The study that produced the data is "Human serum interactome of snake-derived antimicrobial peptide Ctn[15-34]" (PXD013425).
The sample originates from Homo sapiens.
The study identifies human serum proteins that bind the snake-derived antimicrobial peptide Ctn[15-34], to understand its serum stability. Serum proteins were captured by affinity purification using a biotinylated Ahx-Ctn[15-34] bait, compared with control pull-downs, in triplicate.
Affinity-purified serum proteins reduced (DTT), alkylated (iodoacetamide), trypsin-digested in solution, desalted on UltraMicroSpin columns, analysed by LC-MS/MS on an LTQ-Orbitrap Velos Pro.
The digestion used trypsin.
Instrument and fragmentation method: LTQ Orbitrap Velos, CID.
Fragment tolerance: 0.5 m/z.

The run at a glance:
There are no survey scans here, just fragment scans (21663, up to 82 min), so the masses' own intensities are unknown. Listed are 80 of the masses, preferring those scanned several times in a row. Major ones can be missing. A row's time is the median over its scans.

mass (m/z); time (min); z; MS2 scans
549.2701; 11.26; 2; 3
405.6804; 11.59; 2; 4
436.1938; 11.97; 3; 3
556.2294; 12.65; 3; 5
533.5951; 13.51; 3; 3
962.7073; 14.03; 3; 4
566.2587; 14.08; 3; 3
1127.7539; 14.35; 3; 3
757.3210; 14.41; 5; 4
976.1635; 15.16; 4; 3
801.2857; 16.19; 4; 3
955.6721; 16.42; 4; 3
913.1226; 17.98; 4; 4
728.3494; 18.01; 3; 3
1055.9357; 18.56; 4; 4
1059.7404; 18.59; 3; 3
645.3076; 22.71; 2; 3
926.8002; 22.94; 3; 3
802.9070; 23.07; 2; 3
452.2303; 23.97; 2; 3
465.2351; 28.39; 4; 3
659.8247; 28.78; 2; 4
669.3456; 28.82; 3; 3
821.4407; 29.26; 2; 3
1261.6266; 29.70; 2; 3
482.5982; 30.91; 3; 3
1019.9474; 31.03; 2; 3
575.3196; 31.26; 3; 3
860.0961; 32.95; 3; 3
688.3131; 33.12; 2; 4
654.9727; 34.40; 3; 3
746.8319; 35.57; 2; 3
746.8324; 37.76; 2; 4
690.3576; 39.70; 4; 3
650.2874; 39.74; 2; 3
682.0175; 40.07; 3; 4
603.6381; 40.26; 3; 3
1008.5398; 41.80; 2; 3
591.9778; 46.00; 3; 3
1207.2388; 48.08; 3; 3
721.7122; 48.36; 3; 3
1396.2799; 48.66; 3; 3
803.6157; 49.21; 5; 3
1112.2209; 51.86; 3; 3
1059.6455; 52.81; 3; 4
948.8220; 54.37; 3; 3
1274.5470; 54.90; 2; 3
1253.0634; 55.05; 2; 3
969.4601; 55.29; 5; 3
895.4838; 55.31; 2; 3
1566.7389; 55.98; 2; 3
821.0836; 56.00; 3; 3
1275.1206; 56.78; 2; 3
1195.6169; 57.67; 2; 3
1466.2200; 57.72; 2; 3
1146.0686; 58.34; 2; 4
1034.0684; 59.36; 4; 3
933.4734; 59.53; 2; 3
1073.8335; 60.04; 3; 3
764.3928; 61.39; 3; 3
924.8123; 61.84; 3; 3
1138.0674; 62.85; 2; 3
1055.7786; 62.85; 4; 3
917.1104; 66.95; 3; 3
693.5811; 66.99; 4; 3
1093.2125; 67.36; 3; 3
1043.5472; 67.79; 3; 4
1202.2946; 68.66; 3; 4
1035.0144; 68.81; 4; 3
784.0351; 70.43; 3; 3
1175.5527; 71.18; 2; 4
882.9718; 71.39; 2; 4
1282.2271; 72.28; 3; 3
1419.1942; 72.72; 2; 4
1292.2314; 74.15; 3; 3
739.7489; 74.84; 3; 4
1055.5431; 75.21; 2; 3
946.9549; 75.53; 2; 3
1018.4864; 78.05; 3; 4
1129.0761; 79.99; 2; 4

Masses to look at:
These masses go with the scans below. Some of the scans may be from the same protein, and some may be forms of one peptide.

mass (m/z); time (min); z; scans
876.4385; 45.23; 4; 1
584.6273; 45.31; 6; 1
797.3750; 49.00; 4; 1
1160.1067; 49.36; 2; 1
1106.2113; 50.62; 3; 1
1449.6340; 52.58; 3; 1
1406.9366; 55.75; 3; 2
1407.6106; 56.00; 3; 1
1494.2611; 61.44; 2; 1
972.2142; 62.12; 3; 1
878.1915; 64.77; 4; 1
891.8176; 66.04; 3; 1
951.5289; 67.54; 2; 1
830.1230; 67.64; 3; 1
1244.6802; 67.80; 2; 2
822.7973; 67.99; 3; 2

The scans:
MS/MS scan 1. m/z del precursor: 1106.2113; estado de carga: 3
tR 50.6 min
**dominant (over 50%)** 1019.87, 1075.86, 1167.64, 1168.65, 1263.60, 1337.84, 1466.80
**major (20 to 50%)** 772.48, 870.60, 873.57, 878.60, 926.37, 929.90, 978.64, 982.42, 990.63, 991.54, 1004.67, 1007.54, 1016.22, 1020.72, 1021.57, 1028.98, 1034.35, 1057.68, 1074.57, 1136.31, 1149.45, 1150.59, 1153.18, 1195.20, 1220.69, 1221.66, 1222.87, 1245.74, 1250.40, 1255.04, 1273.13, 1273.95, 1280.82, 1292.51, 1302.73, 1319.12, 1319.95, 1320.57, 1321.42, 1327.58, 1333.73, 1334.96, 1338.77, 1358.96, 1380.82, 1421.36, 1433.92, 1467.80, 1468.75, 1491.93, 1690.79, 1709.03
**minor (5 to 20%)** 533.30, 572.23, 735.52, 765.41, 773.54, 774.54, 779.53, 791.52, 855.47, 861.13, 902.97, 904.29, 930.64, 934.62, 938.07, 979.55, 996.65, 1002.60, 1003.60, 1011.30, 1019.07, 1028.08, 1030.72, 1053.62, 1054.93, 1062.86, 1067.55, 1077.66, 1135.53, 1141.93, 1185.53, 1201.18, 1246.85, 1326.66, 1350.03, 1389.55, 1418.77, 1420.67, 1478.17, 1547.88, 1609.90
Identified fragments:
ion	m/z
y7	772.48
y7 isotope	773.54
b6-H2O	774.54
y8-H2O	855.47
y8	873.57
b15²⁺	926.37
b16²⁺	990.63
y9-H2O	1002.60
y9-NH3	1003.60
b17²⁺	1019.07
b27³⁺	1057.68
b18²⁺	1075.86
b19²⁺	1149.45
y10	1167.64
y10 isotope	1168.65
b20²⁺	1222.87
b10	1245.74
b10 isotope	1246.85
y22²⁺	1263.60
y11	1280.82
y23²⁺	1327.58
y12	1337.84
y12 isotope	1338.77
b23²⁺	1358.96
y13	1466.80
y13 isotope	1467.80
b25²⁺	1491.93
b13	1609.90
Candidate: IYSLWEHSTKNHLQLEGLFFTNGEHTSK
Assignment confidence: 0.90

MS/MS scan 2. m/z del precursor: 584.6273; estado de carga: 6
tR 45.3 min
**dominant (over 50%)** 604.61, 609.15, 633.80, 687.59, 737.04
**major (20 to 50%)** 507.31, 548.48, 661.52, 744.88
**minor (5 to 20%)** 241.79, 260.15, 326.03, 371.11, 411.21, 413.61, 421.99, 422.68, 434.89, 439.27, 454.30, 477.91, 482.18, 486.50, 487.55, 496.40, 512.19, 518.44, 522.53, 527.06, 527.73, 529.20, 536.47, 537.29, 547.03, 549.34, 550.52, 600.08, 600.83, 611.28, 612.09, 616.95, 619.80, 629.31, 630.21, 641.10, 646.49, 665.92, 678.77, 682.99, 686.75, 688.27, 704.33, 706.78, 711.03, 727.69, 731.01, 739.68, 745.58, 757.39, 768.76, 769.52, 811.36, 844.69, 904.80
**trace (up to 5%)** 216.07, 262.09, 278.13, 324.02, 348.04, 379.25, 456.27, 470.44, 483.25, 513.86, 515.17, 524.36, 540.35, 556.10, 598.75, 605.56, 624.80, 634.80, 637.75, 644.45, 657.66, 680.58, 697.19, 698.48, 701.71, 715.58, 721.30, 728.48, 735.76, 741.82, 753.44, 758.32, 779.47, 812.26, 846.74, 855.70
Identified fragments:
ion	m/z
y8²⁺	434.89
b5 or y4	482.18
y10²⁺	527.06
b10²⁺	536.47
y5	611.28
b6	629.31
b6 isotope	630.21
y20³⁺	731.01
y14²⁺	744.88
b7	757.39
b7 isotope	758.32
y21³⁺	768.76
y7	811.36
y7 isotope	812.26
y23³⁺ or b8	844.69
Candidate: IHSGSFQSQVELSNDQEKAHLDIAGSLEGHLR
Assignment confidence: 0.99

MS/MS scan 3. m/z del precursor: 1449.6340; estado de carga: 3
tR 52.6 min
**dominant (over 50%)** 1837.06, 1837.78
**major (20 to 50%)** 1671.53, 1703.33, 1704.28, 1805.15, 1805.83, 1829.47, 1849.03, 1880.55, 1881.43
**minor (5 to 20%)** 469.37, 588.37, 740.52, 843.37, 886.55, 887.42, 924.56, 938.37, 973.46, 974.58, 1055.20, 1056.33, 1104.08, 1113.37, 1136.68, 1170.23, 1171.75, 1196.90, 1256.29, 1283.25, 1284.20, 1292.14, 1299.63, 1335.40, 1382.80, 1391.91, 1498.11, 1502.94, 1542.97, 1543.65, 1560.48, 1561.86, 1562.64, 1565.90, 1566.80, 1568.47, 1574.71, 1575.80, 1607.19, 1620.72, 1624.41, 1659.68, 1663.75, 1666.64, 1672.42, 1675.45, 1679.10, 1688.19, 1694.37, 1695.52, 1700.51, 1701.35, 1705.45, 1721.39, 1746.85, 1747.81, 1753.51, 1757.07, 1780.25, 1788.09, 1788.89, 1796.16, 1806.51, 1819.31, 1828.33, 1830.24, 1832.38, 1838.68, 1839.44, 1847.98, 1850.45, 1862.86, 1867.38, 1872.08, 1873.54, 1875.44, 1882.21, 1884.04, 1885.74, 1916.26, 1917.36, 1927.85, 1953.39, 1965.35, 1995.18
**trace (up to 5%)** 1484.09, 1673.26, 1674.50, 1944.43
Identified fragments:
ion	m/z
y4-H2O	469.37
b7	588.37
b10	843.37
y8	886.55
b11-H2O	924.56
y9	973.46
y17²⁺	1055.20
y10	1136.68
y19²⁺	1170.23
y21²⁺ or b26-H2O²⁺	1292.14
y11	1299.63
y13-NH3	1543.65
y26²⁺	1574.71
y27²⁺	1624.41
y29²⁺	1703.33
y14	1746.85
y32²⁺	1837.06
y33²⁺	1880.55
y34²⁺	1916.26
Candidate: GISTSAASPAVGTVGM[Oxidation]DMDEDDDFSKWNFYYSPQSSPDKK
Assignment confidence: 0.55
Next best: GISTSAASPAVGTVGMDM[Oxidation]DEDDDFSKWNFYYSPQSSPDKK 0.45
The doubt is over which residue is modified.

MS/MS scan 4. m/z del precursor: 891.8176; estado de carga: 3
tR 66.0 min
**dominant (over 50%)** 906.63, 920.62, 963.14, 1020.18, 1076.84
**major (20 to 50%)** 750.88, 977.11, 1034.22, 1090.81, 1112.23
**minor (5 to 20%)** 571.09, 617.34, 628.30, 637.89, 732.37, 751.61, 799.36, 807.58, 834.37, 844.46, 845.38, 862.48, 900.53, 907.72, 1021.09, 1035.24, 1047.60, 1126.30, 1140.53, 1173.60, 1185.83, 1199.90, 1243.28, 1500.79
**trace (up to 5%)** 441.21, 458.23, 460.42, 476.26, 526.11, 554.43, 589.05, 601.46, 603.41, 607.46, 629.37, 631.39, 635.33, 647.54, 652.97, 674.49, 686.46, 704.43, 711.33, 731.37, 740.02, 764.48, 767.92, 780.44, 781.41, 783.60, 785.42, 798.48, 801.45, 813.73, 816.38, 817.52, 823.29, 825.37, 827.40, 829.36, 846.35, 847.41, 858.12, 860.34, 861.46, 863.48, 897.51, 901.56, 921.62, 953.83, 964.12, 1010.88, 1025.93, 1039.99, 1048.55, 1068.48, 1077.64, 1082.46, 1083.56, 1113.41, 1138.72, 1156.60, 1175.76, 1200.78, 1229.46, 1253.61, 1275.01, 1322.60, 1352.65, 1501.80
Identified fragments:
ion	m/z
y4	460.42
b6-H2O	617.34
b6	635.33
y6	674.49
b7-H2O	731.37
b7-NH3	732.37
y13²⁺	750.88
y14²⁺	807.58
b8-H2O	844.46
b8-NH3	845.38
b8-NH3 isotope	846.35
b8	862.48
b8 isotope	863.48
y8	900.53
y8 isotope	901.56
y16²⁺	906.63
y17²⁺	963.14
y18²⁺	1020.18
y9	1047.60
y9 isotope	1048.55
y19²⁺	1076.84
y20²⁺	1112.23
b11	1173.60
y10	1175.76
y21²⁺	1185.83
y22²⁺	1243.28
y13	1500.79
y13 isotope	1501.80
Candidate: TSS[Formyl]FALNLPTLPEVKFPEVDVLTK
Assignment confidence: 0.50
Next best: TS[Formyl]SFALNLPTLPEVKFPEVDVLTK 0.25; T[Formyl]SSFALNLPTLPEVKFPEVDVLTK 0.10
The doubt is over which residue is modified.

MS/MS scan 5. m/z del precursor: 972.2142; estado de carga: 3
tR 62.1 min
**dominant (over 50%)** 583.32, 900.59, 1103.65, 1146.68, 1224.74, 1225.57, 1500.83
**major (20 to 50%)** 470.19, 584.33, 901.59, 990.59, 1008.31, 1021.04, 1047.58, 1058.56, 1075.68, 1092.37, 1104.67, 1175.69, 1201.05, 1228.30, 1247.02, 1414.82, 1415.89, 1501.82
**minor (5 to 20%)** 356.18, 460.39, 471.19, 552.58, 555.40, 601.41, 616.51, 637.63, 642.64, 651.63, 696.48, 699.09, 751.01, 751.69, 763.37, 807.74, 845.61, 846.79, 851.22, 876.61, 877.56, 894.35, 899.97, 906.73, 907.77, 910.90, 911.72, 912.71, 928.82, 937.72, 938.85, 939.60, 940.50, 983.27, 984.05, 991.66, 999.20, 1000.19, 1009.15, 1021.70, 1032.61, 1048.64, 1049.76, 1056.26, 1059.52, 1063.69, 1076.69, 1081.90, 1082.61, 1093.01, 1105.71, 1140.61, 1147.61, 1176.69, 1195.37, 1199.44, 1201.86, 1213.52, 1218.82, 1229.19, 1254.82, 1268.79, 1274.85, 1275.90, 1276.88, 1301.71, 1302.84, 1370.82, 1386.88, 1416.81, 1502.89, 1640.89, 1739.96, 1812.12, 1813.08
Identified fragments:
ion	m/z
y4	460.39
b10²⁺	552.58
y17³⁺ or b12-H2O²⁺	642.64
b12²⁺	651.63
y13²⁺	751.01
b7	763.37
y14²⁺	807.74
b8	876.61
b8 isotope	877.56
y8	900.59
y8 isotope	901.59
y16²⁺	906.73
b9	990.59
b9 isotope	991.66
b18-H2O²⁺	999.20
b18²⁺	1008.31
y9	1047.58
y9 isotope	1048.64
a10	1075.68
b10	1103.65
b10 isotope	1104.67
y10	1175.69
y10 isotope	1176.69
b22²⁺	1228.30
b23-H2O²⁺	1268.79
y11	1274.85
b12	1301.71
b12 isotope	1302.84
b13	1414.82
b13 isotope	1415.89
y13	1500.83
y13 isotope	1501.82
b15	1640.89
b16	1739.96
y16	1812.12
y16 isotope	1813.08
Candidate: LRTSSFALNLPTLPEVKFPEVDVLTK
Assignment confidence: 0.99

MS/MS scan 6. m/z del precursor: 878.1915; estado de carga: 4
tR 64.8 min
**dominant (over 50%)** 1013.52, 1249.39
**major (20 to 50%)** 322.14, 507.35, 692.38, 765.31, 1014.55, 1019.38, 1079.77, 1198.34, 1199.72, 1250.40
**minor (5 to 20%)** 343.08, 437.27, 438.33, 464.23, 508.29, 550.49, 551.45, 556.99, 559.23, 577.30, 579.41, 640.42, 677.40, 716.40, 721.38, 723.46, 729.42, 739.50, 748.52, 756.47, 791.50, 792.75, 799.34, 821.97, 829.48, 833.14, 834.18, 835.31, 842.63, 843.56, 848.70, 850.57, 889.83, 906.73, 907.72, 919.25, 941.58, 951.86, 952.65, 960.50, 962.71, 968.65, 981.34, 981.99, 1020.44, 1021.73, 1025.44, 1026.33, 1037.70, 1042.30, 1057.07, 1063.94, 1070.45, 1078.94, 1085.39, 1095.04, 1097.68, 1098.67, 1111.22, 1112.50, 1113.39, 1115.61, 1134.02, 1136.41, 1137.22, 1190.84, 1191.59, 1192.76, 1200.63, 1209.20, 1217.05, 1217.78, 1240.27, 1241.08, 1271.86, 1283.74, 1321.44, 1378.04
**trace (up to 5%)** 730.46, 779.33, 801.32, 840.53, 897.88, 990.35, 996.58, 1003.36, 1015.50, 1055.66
Identified fragments:
ion	m/z
y2	322.14
b3	343.08
y3	437.27
y3 isotope	438.33
y8²⁺	507.35
y9²⁺	556.99
b7	756.47
b14²⁺ or y20³⁺	799.34
y6	829.48
y15²⁺	907.72
b9	968.65
y8	1013.52
y8 isotope	1014.55
b18²⁺	1021.73
y17²⁺ or b27³⁺	1025.44
b19²⁺	1078.94
y9	1112.50
y9 isotope	1113.39
b10	1115.61
y20²⁺	1198.34
b21²⁺	1199.72
b22-H2O²⁺ or y10	1240.27
b22²⁺	1249.39
y21²⁺	1271.86
y23²⁺	1378.04
Candidate: LNDLNSVLVM[Oxidation]PTFHVPFTDLQVPSC[Trioxidation]KLDFR
Assignment confidence: 0.80

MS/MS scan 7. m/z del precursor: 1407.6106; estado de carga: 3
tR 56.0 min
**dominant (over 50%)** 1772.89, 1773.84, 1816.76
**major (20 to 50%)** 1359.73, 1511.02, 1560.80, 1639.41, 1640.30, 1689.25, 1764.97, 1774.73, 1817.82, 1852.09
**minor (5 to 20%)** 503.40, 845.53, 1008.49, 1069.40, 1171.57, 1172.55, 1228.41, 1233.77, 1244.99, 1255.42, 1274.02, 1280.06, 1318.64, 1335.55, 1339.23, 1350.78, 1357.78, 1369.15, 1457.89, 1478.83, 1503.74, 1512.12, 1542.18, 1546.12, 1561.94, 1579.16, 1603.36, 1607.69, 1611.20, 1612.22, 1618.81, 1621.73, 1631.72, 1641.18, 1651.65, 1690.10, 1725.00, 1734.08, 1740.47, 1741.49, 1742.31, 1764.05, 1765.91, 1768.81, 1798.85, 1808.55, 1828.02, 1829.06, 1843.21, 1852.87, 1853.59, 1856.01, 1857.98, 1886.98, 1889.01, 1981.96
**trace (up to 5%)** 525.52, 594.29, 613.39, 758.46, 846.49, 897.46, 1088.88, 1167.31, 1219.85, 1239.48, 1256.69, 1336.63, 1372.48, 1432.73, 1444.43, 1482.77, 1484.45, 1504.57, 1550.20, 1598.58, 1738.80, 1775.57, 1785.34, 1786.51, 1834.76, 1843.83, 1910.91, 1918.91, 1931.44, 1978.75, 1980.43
Identified fragments:
ion	m/z
y7	758.46
y8	845.53
y8 isotope	846.49
y9	1008.49
y10	1171.57
y10 isotope	1172.55
b25-H2O²⁺ or y20²⁺	1228.41
b15	1256.69
y11	1318.64
y24²⁺	1482.77
y25²⁺	1511.02
y26²⁺	1560.80
y27²⁺	1611.20
y28²⁺	1639.41
y29²⁺	1689.25
y30²⁺	1725.00
b19	1764.97
b19 isotope	1765.91
y31²⁺	1772.89
y32²⁺	1816.76
y33²⁺	1852.09
Candidate: GISTSAASPAVGTVGM[Oxidation]DMDEDDDFSKWN[Deamidated]FYYSPQSSPDK with an M+1 precursor
Assignment confidence: 0.90

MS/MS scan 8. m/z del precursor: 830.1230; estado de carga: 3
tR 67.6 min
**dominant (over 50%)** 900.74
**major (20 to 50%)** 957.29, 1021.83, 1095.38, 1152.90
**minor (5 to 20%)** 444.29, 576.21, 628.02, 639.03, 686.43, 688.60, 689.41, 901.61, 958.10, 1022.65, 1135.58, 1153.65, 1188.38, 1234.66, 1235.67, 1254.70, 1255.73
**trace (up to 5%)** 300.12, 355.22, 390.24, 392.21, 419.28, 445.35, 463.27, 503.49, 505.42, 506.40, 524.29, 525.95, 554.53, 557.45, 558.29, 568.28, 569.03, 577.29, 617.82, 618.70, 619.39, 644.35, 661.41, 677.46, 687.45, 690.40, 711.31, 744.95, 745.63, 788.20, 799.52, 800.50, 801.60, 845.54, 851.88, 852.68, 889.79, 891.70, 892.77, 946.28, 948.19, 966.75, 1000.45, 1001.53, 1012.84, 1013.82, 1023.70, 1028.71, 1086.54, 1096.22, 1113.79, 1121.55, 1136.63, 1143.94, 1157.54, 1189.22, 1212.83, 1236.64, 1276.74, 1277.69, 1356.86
Identified fragments: none made
Candidate: no peptide assigned

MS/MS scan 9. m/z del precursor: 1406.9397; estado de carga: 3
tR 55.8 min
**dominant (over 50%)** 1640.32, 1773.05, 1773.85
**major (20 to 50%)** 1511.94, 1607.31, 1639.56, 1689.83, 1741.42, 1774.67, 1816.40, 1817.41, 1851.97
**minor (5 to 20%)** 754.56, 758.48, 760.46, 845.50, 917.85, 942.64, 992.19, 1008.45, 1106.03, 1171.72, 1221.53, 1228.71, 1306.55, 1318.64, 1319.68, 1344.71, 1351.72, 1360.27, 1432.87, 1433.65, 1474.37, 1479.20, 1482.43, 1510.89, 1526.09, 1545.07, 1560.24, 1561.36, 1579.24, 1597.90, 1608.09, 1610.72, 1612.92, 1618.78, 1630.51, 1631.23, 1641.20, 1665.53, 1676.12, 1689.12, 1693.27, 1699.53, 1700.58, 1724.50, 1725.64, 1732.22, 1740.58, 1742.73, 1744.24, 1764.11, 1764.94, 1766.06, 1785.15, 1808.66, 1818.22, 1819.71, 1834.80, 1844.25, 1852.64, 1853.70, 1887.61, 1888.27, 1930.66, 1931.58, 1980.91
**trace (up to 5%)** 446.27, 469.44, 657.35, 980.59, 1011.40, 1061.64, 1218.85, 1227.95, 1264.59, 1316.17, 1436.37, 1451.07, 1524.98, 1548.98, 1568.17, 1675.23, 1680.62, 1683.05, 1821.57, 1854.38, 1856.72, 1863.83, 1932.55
Identified fragments:
ion	m/z
b8-H2O	657.35
b9-H2O	754.56
y7	758.48
y8	845.50
y15²⁺	917.85
b11	942.64
y9	1008.45
y10	1171.72
y11	1318.64
y12	1432.87
y24²⁺	1482.43
y25²⁺	1510.89
b29²⁺	1524.98
y26²⁺	1560.24
y27²⁺	1610.72
y13	1618.78
y28²⁺	1639.56
y29²⁺	1689.12
y30²⁺	1724.50
y31²⁺	1773.05
y32²⁺	1816.40
b34-H2O²⁺	1834.80
b34²⁺	1844.25
y33²⁺	1851.97
y34²⁺ or b35²⁺	1887.61
y16	1980.91
Candidate: GISTSAASPAVGTVGM[Oxidation]DMDEDDDFSKWNFYYSPQSSPDK
Assignment confidence: 0.55
Next best: GISTSAASPAVGTVGMDM[Oxidation]DEDDDFSKWNFYYSPQSSPDK 0.40
The doubt is over which residue is modified.

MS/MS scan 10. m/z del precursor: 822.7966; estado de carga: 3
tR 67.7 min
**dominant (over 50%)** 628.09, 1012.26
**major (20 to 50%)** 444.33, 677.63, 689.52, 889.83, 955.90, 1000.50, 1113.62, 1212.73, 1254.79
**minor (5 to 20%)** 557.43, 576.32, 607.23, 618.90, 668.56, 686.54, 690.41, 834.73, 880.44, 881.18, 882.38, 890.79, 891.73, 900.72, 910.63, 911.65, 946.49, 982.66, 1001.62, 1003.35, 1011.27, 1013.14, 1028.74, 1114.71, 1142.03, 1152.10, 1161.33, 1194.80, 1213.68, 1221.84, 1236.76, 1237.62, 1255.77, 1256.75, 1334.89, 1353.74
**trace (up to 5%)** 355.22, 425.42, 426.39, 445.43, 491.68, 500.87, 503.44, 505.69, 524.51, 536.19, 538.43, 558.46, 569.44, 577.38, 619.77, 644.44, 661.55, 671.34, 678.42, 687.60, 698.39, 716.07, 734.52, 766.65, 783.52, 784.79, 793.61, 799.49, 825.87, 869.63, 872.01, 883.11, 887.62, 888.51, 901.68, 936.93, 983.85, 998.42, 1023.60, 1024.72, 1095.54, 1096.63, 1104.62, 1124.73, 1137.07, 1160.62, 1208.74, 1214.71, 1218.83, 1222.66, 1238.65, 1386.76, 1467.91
Identified fragments:
ion	m/z
y4	444.33
y4 isotope	445.43
y5	557.43
y5 isotope	558.46
b5	576.32
b5 isotope	577.38
b11²⁺	607.23
y11-H2O²⁺	618.90
y11²⁺	628.09
b6-H2O	671.34
y12²⁺	677.63
y6	686.54
y6 isotope	687.60
b6	689.52
b6 isotope	690.41
y7	799.49
b8	887.62
b8 isotope	888.51
y16²⁺	889.83
y8	900.72
y8 isotope	901.68
y17²⁺ or b17-H2O²⁺	946.49
b17²⁺	955.90
b9	1000.50
b9 isotope	1001.62
b18-H2O²⁺	1003.35
b18²⁺	1012.26
y9	1028.74
b10	1113.62
b10 isotope	1114.71
b11	1212.73
b11 isotope	1213.68
y11-H2O	1236.76
y11-H2O isotope	1237.62
y11	1254.79
y11 isotope	1255.77
y12	1353.74
Candidate: IADFELPTIIVPEQTIEIPSIK
Assignment confidence: 0.99

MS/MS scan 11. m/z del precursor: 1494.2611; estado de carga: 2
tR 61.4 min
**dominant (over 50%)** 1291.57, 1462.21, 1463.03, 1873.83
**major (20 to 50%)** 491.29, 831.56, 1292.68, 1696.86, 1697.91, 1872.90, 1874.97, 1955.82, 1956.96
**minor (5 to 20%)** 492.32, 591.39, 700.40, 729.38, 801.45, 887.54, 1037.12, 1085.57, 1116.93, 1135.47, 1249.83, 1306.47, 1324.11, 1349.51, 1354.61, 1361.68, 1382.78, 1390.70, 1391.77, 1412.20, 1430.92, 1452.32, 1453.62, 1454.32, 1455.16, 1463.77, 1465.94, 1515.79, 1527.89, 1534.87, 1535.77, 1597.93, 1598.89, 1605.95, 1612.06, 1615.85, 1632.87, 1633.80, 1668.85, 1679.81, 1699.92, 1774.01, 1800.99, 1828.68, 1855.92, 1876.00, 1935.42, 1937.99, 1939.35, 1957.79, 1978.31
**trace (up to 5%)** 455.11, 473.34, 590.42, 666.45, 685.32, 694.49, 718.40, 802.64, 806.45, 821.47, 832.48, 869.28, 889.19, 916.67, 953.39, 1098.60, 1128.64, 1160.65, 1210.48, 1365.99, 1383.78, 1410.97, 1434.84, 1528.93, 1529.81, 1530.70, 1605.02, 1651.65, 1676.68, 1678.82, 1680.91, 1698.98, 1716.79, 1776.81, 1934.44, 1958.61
Identified fragments:
ion	m/z
y4	491.29
y4 isotope	492.32
y5	590.42
y6-H2O	700.40
y6	718.40
y7	831.56
y7 isotope	832.48
b10-NH3	1098.60
y19²⁺	1116.93
y11	1291.57
y11 isotope	1292.68
y12	1390.70
y12 isotope	1391.77
y13	1527.89
y13 isotope	1528.93
b14	1597.93
b14 isotope	1598.89
a15	1668.85
b15-H2O	1678.82
b15-NH3	1679.81
b15-NH3 isotope	1680.91
b15	1696.86
b15 isotope	1697.91
b16-NH3	1776.81
y16-NH3	1855.92
y16	1872.90
y16 isotope	1873.83
Candidate: LNDLNSVLVM[Oxidation]PTFHVPFTDLQVPSC[Carbamidomethyl]K
Assignment confidence: 0.90

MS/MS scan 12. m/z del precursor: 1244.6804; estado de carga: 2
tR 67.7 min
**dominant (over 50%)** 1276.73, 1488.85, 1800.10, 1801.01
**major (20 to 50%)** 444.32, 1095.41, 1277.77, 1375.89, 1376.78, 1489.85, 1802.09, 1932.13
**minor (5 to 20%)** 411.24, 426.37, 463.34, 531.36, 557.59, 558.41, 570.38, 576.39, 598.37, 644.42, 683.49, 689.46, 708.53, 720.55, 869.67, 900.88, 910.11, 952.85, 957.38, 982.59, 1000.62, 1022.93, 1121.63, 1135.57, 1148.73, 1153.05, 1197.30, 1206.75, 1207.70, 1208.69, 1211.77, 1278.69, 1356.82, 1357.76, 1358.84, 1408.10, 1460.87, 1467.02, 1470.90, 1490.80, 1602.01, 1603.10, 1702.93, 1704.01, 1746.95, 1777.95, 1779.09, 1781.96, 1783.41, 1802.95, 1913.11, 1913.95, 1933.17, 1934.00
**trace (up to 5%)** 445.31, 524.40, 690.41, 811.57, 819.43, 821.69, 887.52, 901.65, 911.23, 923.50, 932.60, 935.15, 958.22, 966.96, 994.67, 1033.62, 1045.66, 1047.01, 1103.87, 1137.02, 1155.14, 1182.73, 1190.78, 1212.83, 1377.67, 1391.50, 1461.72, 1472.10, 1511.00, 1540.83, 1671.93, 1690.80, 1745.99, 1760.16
Relative to scan 10, this peptide measures about 21.98 Da heavier. Recurring here: scan 10's b5, b6, b8, b9, y4 and y5. Shifted by that mass, divided by the ion's charge: scan 10's y11 to 1276.73, y12 to 1375.89, y16²⁺ to 900.88.
Identified fragments:
ion	m/z
y4-H2O	426.37
y4	444.32
y4 isotope	445.31
y5	557.59
b5	576.39
b6	689.46
b6 isotope	690.41
b8-H2O	869.67
b8	887.52
y16²⁺	900.88
y17²⁺	957.38
b9-H2O	982.59
b9	1000.62
y19²⁺	1095.41
y11	1276.73
y11 isotope	1277.77
y12	1375.89
y12 isotope	1376.78
b13	1460.87
b13 isotope	1461.72
y13-H2O	1470.90
y13-H2O isotope	1472.10
y13	1488.85
y13 isotope	1489.85
y14	1602.01
y14 isotope	1603.10
b15-H2O	1671.93
y16	1800.10
y16 isotope	1801.01
y17	1913.11
y17 isotope	1913.95
b17	1932.13
b17 isotope	1933.17
Candidate: IADFELPTIIVPEQTIEIPSIK with a sodium ion in place of a proton (+21.982 Da); the site is not settled
Assignment confidence: 0.90

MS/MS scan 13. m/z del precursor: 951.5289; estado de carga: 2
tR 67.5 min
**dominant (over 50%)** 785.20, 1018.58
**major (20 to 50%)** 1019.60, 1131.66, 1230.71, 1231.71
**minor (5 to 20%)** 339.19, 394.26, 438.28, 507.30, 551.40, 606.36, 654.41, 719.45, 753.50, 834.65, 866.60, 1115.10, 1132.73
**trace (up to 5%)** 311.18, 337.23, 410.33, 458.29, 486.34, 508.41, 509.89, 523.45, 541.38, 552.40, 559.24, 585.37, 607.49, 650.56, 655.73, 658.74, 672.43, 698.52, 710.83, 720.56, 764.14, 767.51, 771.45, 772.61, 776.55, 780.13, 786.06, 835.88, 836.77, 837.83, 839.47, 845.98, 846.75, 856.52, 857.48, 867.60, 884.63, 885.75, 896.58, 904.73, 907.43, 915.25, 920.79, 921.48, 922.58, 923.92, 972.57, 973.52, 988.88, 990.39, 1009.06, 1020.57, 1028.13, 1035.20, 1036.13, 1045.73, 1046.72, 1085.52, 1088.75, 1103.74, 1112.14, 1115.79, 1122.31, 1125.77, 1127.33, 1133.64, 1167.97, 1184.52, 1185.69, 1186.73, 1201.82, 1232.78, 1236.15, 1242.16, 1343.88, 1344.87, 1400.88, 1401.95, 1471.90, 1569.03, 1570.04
Identified fragments:
ion	m/z
b7-H2O	654.41
b7	672.43
b8-H2O	753.50
b8	771.45
b8 isotope	772.61
y15²⁺	785.20
y16²⁺	834.65
a9	856.52
b9-H2O	866.60
b9-H2O isotope	867.60
b9	884.63
b9 isotope	885.75
y9	1018.58
y9 isotope	1019.60
y10	1131.66
y10 isotope	1132.73
y11	1230.71
y11 isotope	1231.71
y12	1343.88
y12 isotope	1344.87
y13	1400.88
y13 isotope	1401.95
y14	1471.90
y15	1569.03
y15 isotope	1570.04
Candidate: FSVPAGIVIPS[Formyl]FQALTAR
Assignment confidence: 0.70
Next best: FSVPAGIVIPSFQALT[Formyl]AR 0.15
The doubt is over which residue is modified.

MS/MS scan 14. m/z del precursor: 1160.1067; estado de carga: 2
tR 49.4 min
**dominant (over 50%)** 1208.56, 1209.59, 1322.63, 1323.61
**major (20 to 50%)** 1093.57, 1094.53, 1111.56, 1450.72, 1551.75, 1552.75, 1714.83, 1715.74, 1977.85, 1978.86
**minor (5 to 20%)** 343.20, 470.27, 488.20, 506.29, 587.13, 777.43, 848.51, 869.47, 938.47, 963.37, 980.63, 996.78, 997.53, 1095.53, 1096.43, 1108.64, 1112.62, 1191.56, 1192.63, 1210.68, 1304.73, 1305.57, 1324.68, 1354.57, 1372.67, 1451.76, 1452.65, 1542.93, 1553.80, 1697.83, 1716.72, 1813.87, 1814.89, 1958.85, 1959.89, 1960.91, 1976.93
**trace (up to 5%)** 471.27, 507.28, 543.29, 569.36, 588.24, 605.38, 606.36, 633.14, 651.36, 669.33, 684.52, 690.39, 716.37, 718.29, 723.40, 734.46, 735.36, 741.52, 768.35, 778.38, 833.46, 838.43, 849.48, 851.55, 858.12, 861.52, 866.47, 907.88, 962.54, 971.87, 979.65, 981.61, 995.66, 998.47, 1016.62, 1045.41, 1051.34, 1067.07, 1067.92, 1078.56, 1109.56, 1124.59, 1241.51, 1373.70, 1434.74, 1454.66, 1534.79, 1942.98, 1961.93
Identified fragments:
ion	m/z
y3	343.20
b5-H2O	488.20
b5	506.29
b5 isotope	507.28
y5	543.29
b6	605.38
y6	690.39
b7	768.35
y7	777.43
y7 isotope	778.38
b8	869.47
y9 or b9	997.53
y18²⁺	1016.62
y19²⁺	1067.07
b10-H2O or y10-H2O	1093.57
b10-NH3 or y10-NH3	1094.53
y10	1111.56
y10 isotope	1112.62
b11-NH3 or y11-NH3	1191.56
y11	1208.56
y11 isotope	1209.59
y12	1322.63
y12 isotope	1323.61
y13	1450.72
y13 isotope	1451.76
y14-NH3	1534.79
y14	1551.75
y14 isotope	1552.75
y15-NH3	1697.83
y15	1714.83
y15 isotope	1715.74
y16	1813.87
y16 isotope	1814.89
y17-H2O	1942.98
b18-H2O	1958.85
b18-NH3	1959.89
b18	1976.93
b18 isotope	1977.85
Candidate: VSTAFVYTKNPNGYSFSIPVK
Assignment confidence: 0.99

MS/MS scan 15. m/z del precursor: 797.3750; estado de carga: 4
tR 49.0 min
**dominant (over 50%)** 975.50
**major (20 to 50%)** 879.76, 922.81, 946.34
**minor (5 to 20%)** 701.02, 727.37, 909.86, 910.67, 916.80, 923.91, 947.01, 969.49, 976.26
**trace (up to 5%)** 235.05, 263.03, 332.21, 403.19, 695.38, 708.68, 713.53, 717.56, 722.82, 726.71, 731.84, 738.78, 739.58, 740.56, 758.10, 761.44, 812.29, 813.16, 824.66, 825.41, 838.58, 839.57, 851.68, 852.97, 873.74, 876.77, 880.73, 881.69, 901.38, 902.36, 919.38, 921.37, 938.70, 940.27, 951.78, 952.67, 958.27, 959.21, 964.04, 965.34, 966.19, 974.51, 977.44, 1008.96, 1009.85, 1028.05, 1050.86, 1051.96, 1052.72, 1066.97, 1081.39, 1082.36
Identified fragments:
ion	m/z
a2	235.05
y15²⁺	876.77
y22³⁺	879.76
y24³⁺	946.34
y16²⁺	958.27
y25³⁺	975.50
y18²⁺	1050.86
Candidate: DFSAEYEEDGKYEGLQEWEGKAHLNIK with an M+1 precursor
Assignment confidence: 0.95

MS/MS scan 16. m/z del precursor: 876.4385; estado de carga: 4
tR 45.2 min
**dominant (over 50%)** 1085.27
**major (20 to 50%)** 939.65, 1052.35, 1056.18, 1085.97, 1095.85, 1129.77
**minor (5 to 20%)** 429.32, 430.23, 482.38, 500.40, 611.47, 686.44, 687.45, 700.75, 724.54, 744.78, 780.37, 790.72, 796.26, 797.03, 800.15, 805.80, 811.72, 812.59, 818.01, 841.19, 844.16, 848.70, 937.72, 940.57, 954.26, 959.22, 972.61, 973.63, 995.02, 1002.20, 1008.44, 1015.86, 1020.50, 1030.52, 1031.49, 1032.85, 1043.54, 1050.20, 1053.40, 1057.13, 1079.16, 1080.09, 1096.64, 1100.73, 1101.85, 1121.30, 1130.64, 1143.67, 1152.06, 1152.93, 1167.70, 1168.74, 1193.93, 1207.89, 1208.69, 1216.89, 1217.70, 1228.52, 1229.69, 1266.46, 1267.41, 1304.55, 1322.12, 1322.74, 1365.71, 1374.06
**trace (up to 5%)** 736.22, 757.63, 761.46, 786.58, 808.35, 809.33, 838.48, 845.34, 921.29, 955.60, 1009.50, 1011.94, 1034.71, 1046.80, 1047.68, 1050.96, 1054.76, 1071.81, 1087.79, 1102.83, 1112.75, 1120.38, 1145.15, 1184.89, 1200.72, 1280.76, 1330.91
Identified fragments:
ion	m/z
y5	611.47
y6	724.54
b7	757.63
y7 or y22³⁺	811.72
y17²⁺	937.72
y9	939.65
y9 isotope	940.57
b9	972.61
y19²⁺	1052.35
y29³⁺	1056.18
y30³⁺	1085.27
y20²⁺	1095.85
y11	1167.70
b21²⁺	1168.74
b11	1200.72
y22-H2O²⁺	1207.89
y22²⁺	1216.89
y23²⁺	1266.46
y12	1280.76
y25²⁺	1374.06
Candidate: IHSGSFQSQVELSNDQEKAHLDIAGSLEGHLR
Assignment confidence: 0.99

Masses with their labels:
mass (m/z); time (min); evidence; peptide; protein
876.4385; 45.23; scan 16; IHSGSFQSQVELSNDQEKAHLDIAGSLEGHLR; APOB
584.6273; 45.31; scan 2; IHSGSFQSQVELSNDQEKAHLDIAGSLEGHLR; APOB
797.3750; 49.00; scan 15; DFSAEYEEDGKYEGLQEWEGKAHLNIK with an M+1 precursor; APOB
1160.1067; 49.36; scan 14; VSTAFVYTKNPNGYSFSIPVK; APOB
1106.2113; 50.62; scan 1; IYSLWEHSTKNHLQLEGLFFTNGEHTSK; APOB
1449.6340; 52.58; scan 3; GISTSAASPAVGTVGM[Oxidation]DMDEDDDFSKWNFYYSPQSSPDKK (site uncertain); APOB
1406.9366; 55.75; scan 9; GISTSAASPAVGTVGM[Oxidation]DMDEDDDFSKWNFYYSPQSSPDK (site uncertain); APOB
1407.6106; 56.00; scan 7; GISTSAASPAVGTVGM[Oxidation]DMDEDDDFSKWN[Deamidated]FYYSPQSSPDK with an M+1 precursor; APOB
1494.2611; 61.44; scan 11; LNDLNSVLVM[Oxidation]PTFHVPFTDLQVPSC[Carbamidomethyl]K; APOB
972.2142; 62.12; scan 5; LRTSSFALNLPTLPEVKFPEVDVLTK; APOB
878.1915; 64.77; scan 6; LNDLNSVLVM[Oxidation]PTFHVPFTDLQVPSC[Trioxidation]KLDFR (uncertain); APOB, if the peptide is right
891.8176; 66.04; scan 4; TSS[Formyl]FALNLPTLPEVKFPEVDVLTK (site uncertain); APOB
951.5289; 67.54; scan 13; FSVPAGIVIPS[Formyl]FQALTAR (site uncertain); APOB
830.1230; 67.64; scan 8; no label; -
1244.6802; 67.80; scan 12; IADFELPTIIVPEQTIEIPSIK with a sodium ion in place of a proton (+21.982 Da) (unlocalised); APOB
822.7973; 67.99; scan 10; IADFELPTIIVPEQTIEIPSIK; APOB

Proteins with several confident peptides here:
- Scans 1, 2, 3, 4, 5, 7, 9, 10, 11, 12, 13, 14, 15 and 16: 11 peptides of Apolipoprotein B-100 (APOB, P04114). These scans cover residues 3559-3586, 3639-3670, 3704-3724, 3737-3762, 3774-3799, 3847-3886, 3953-3979 and 3996-4035 of its 4563 residues. Scan 6 may belong here too.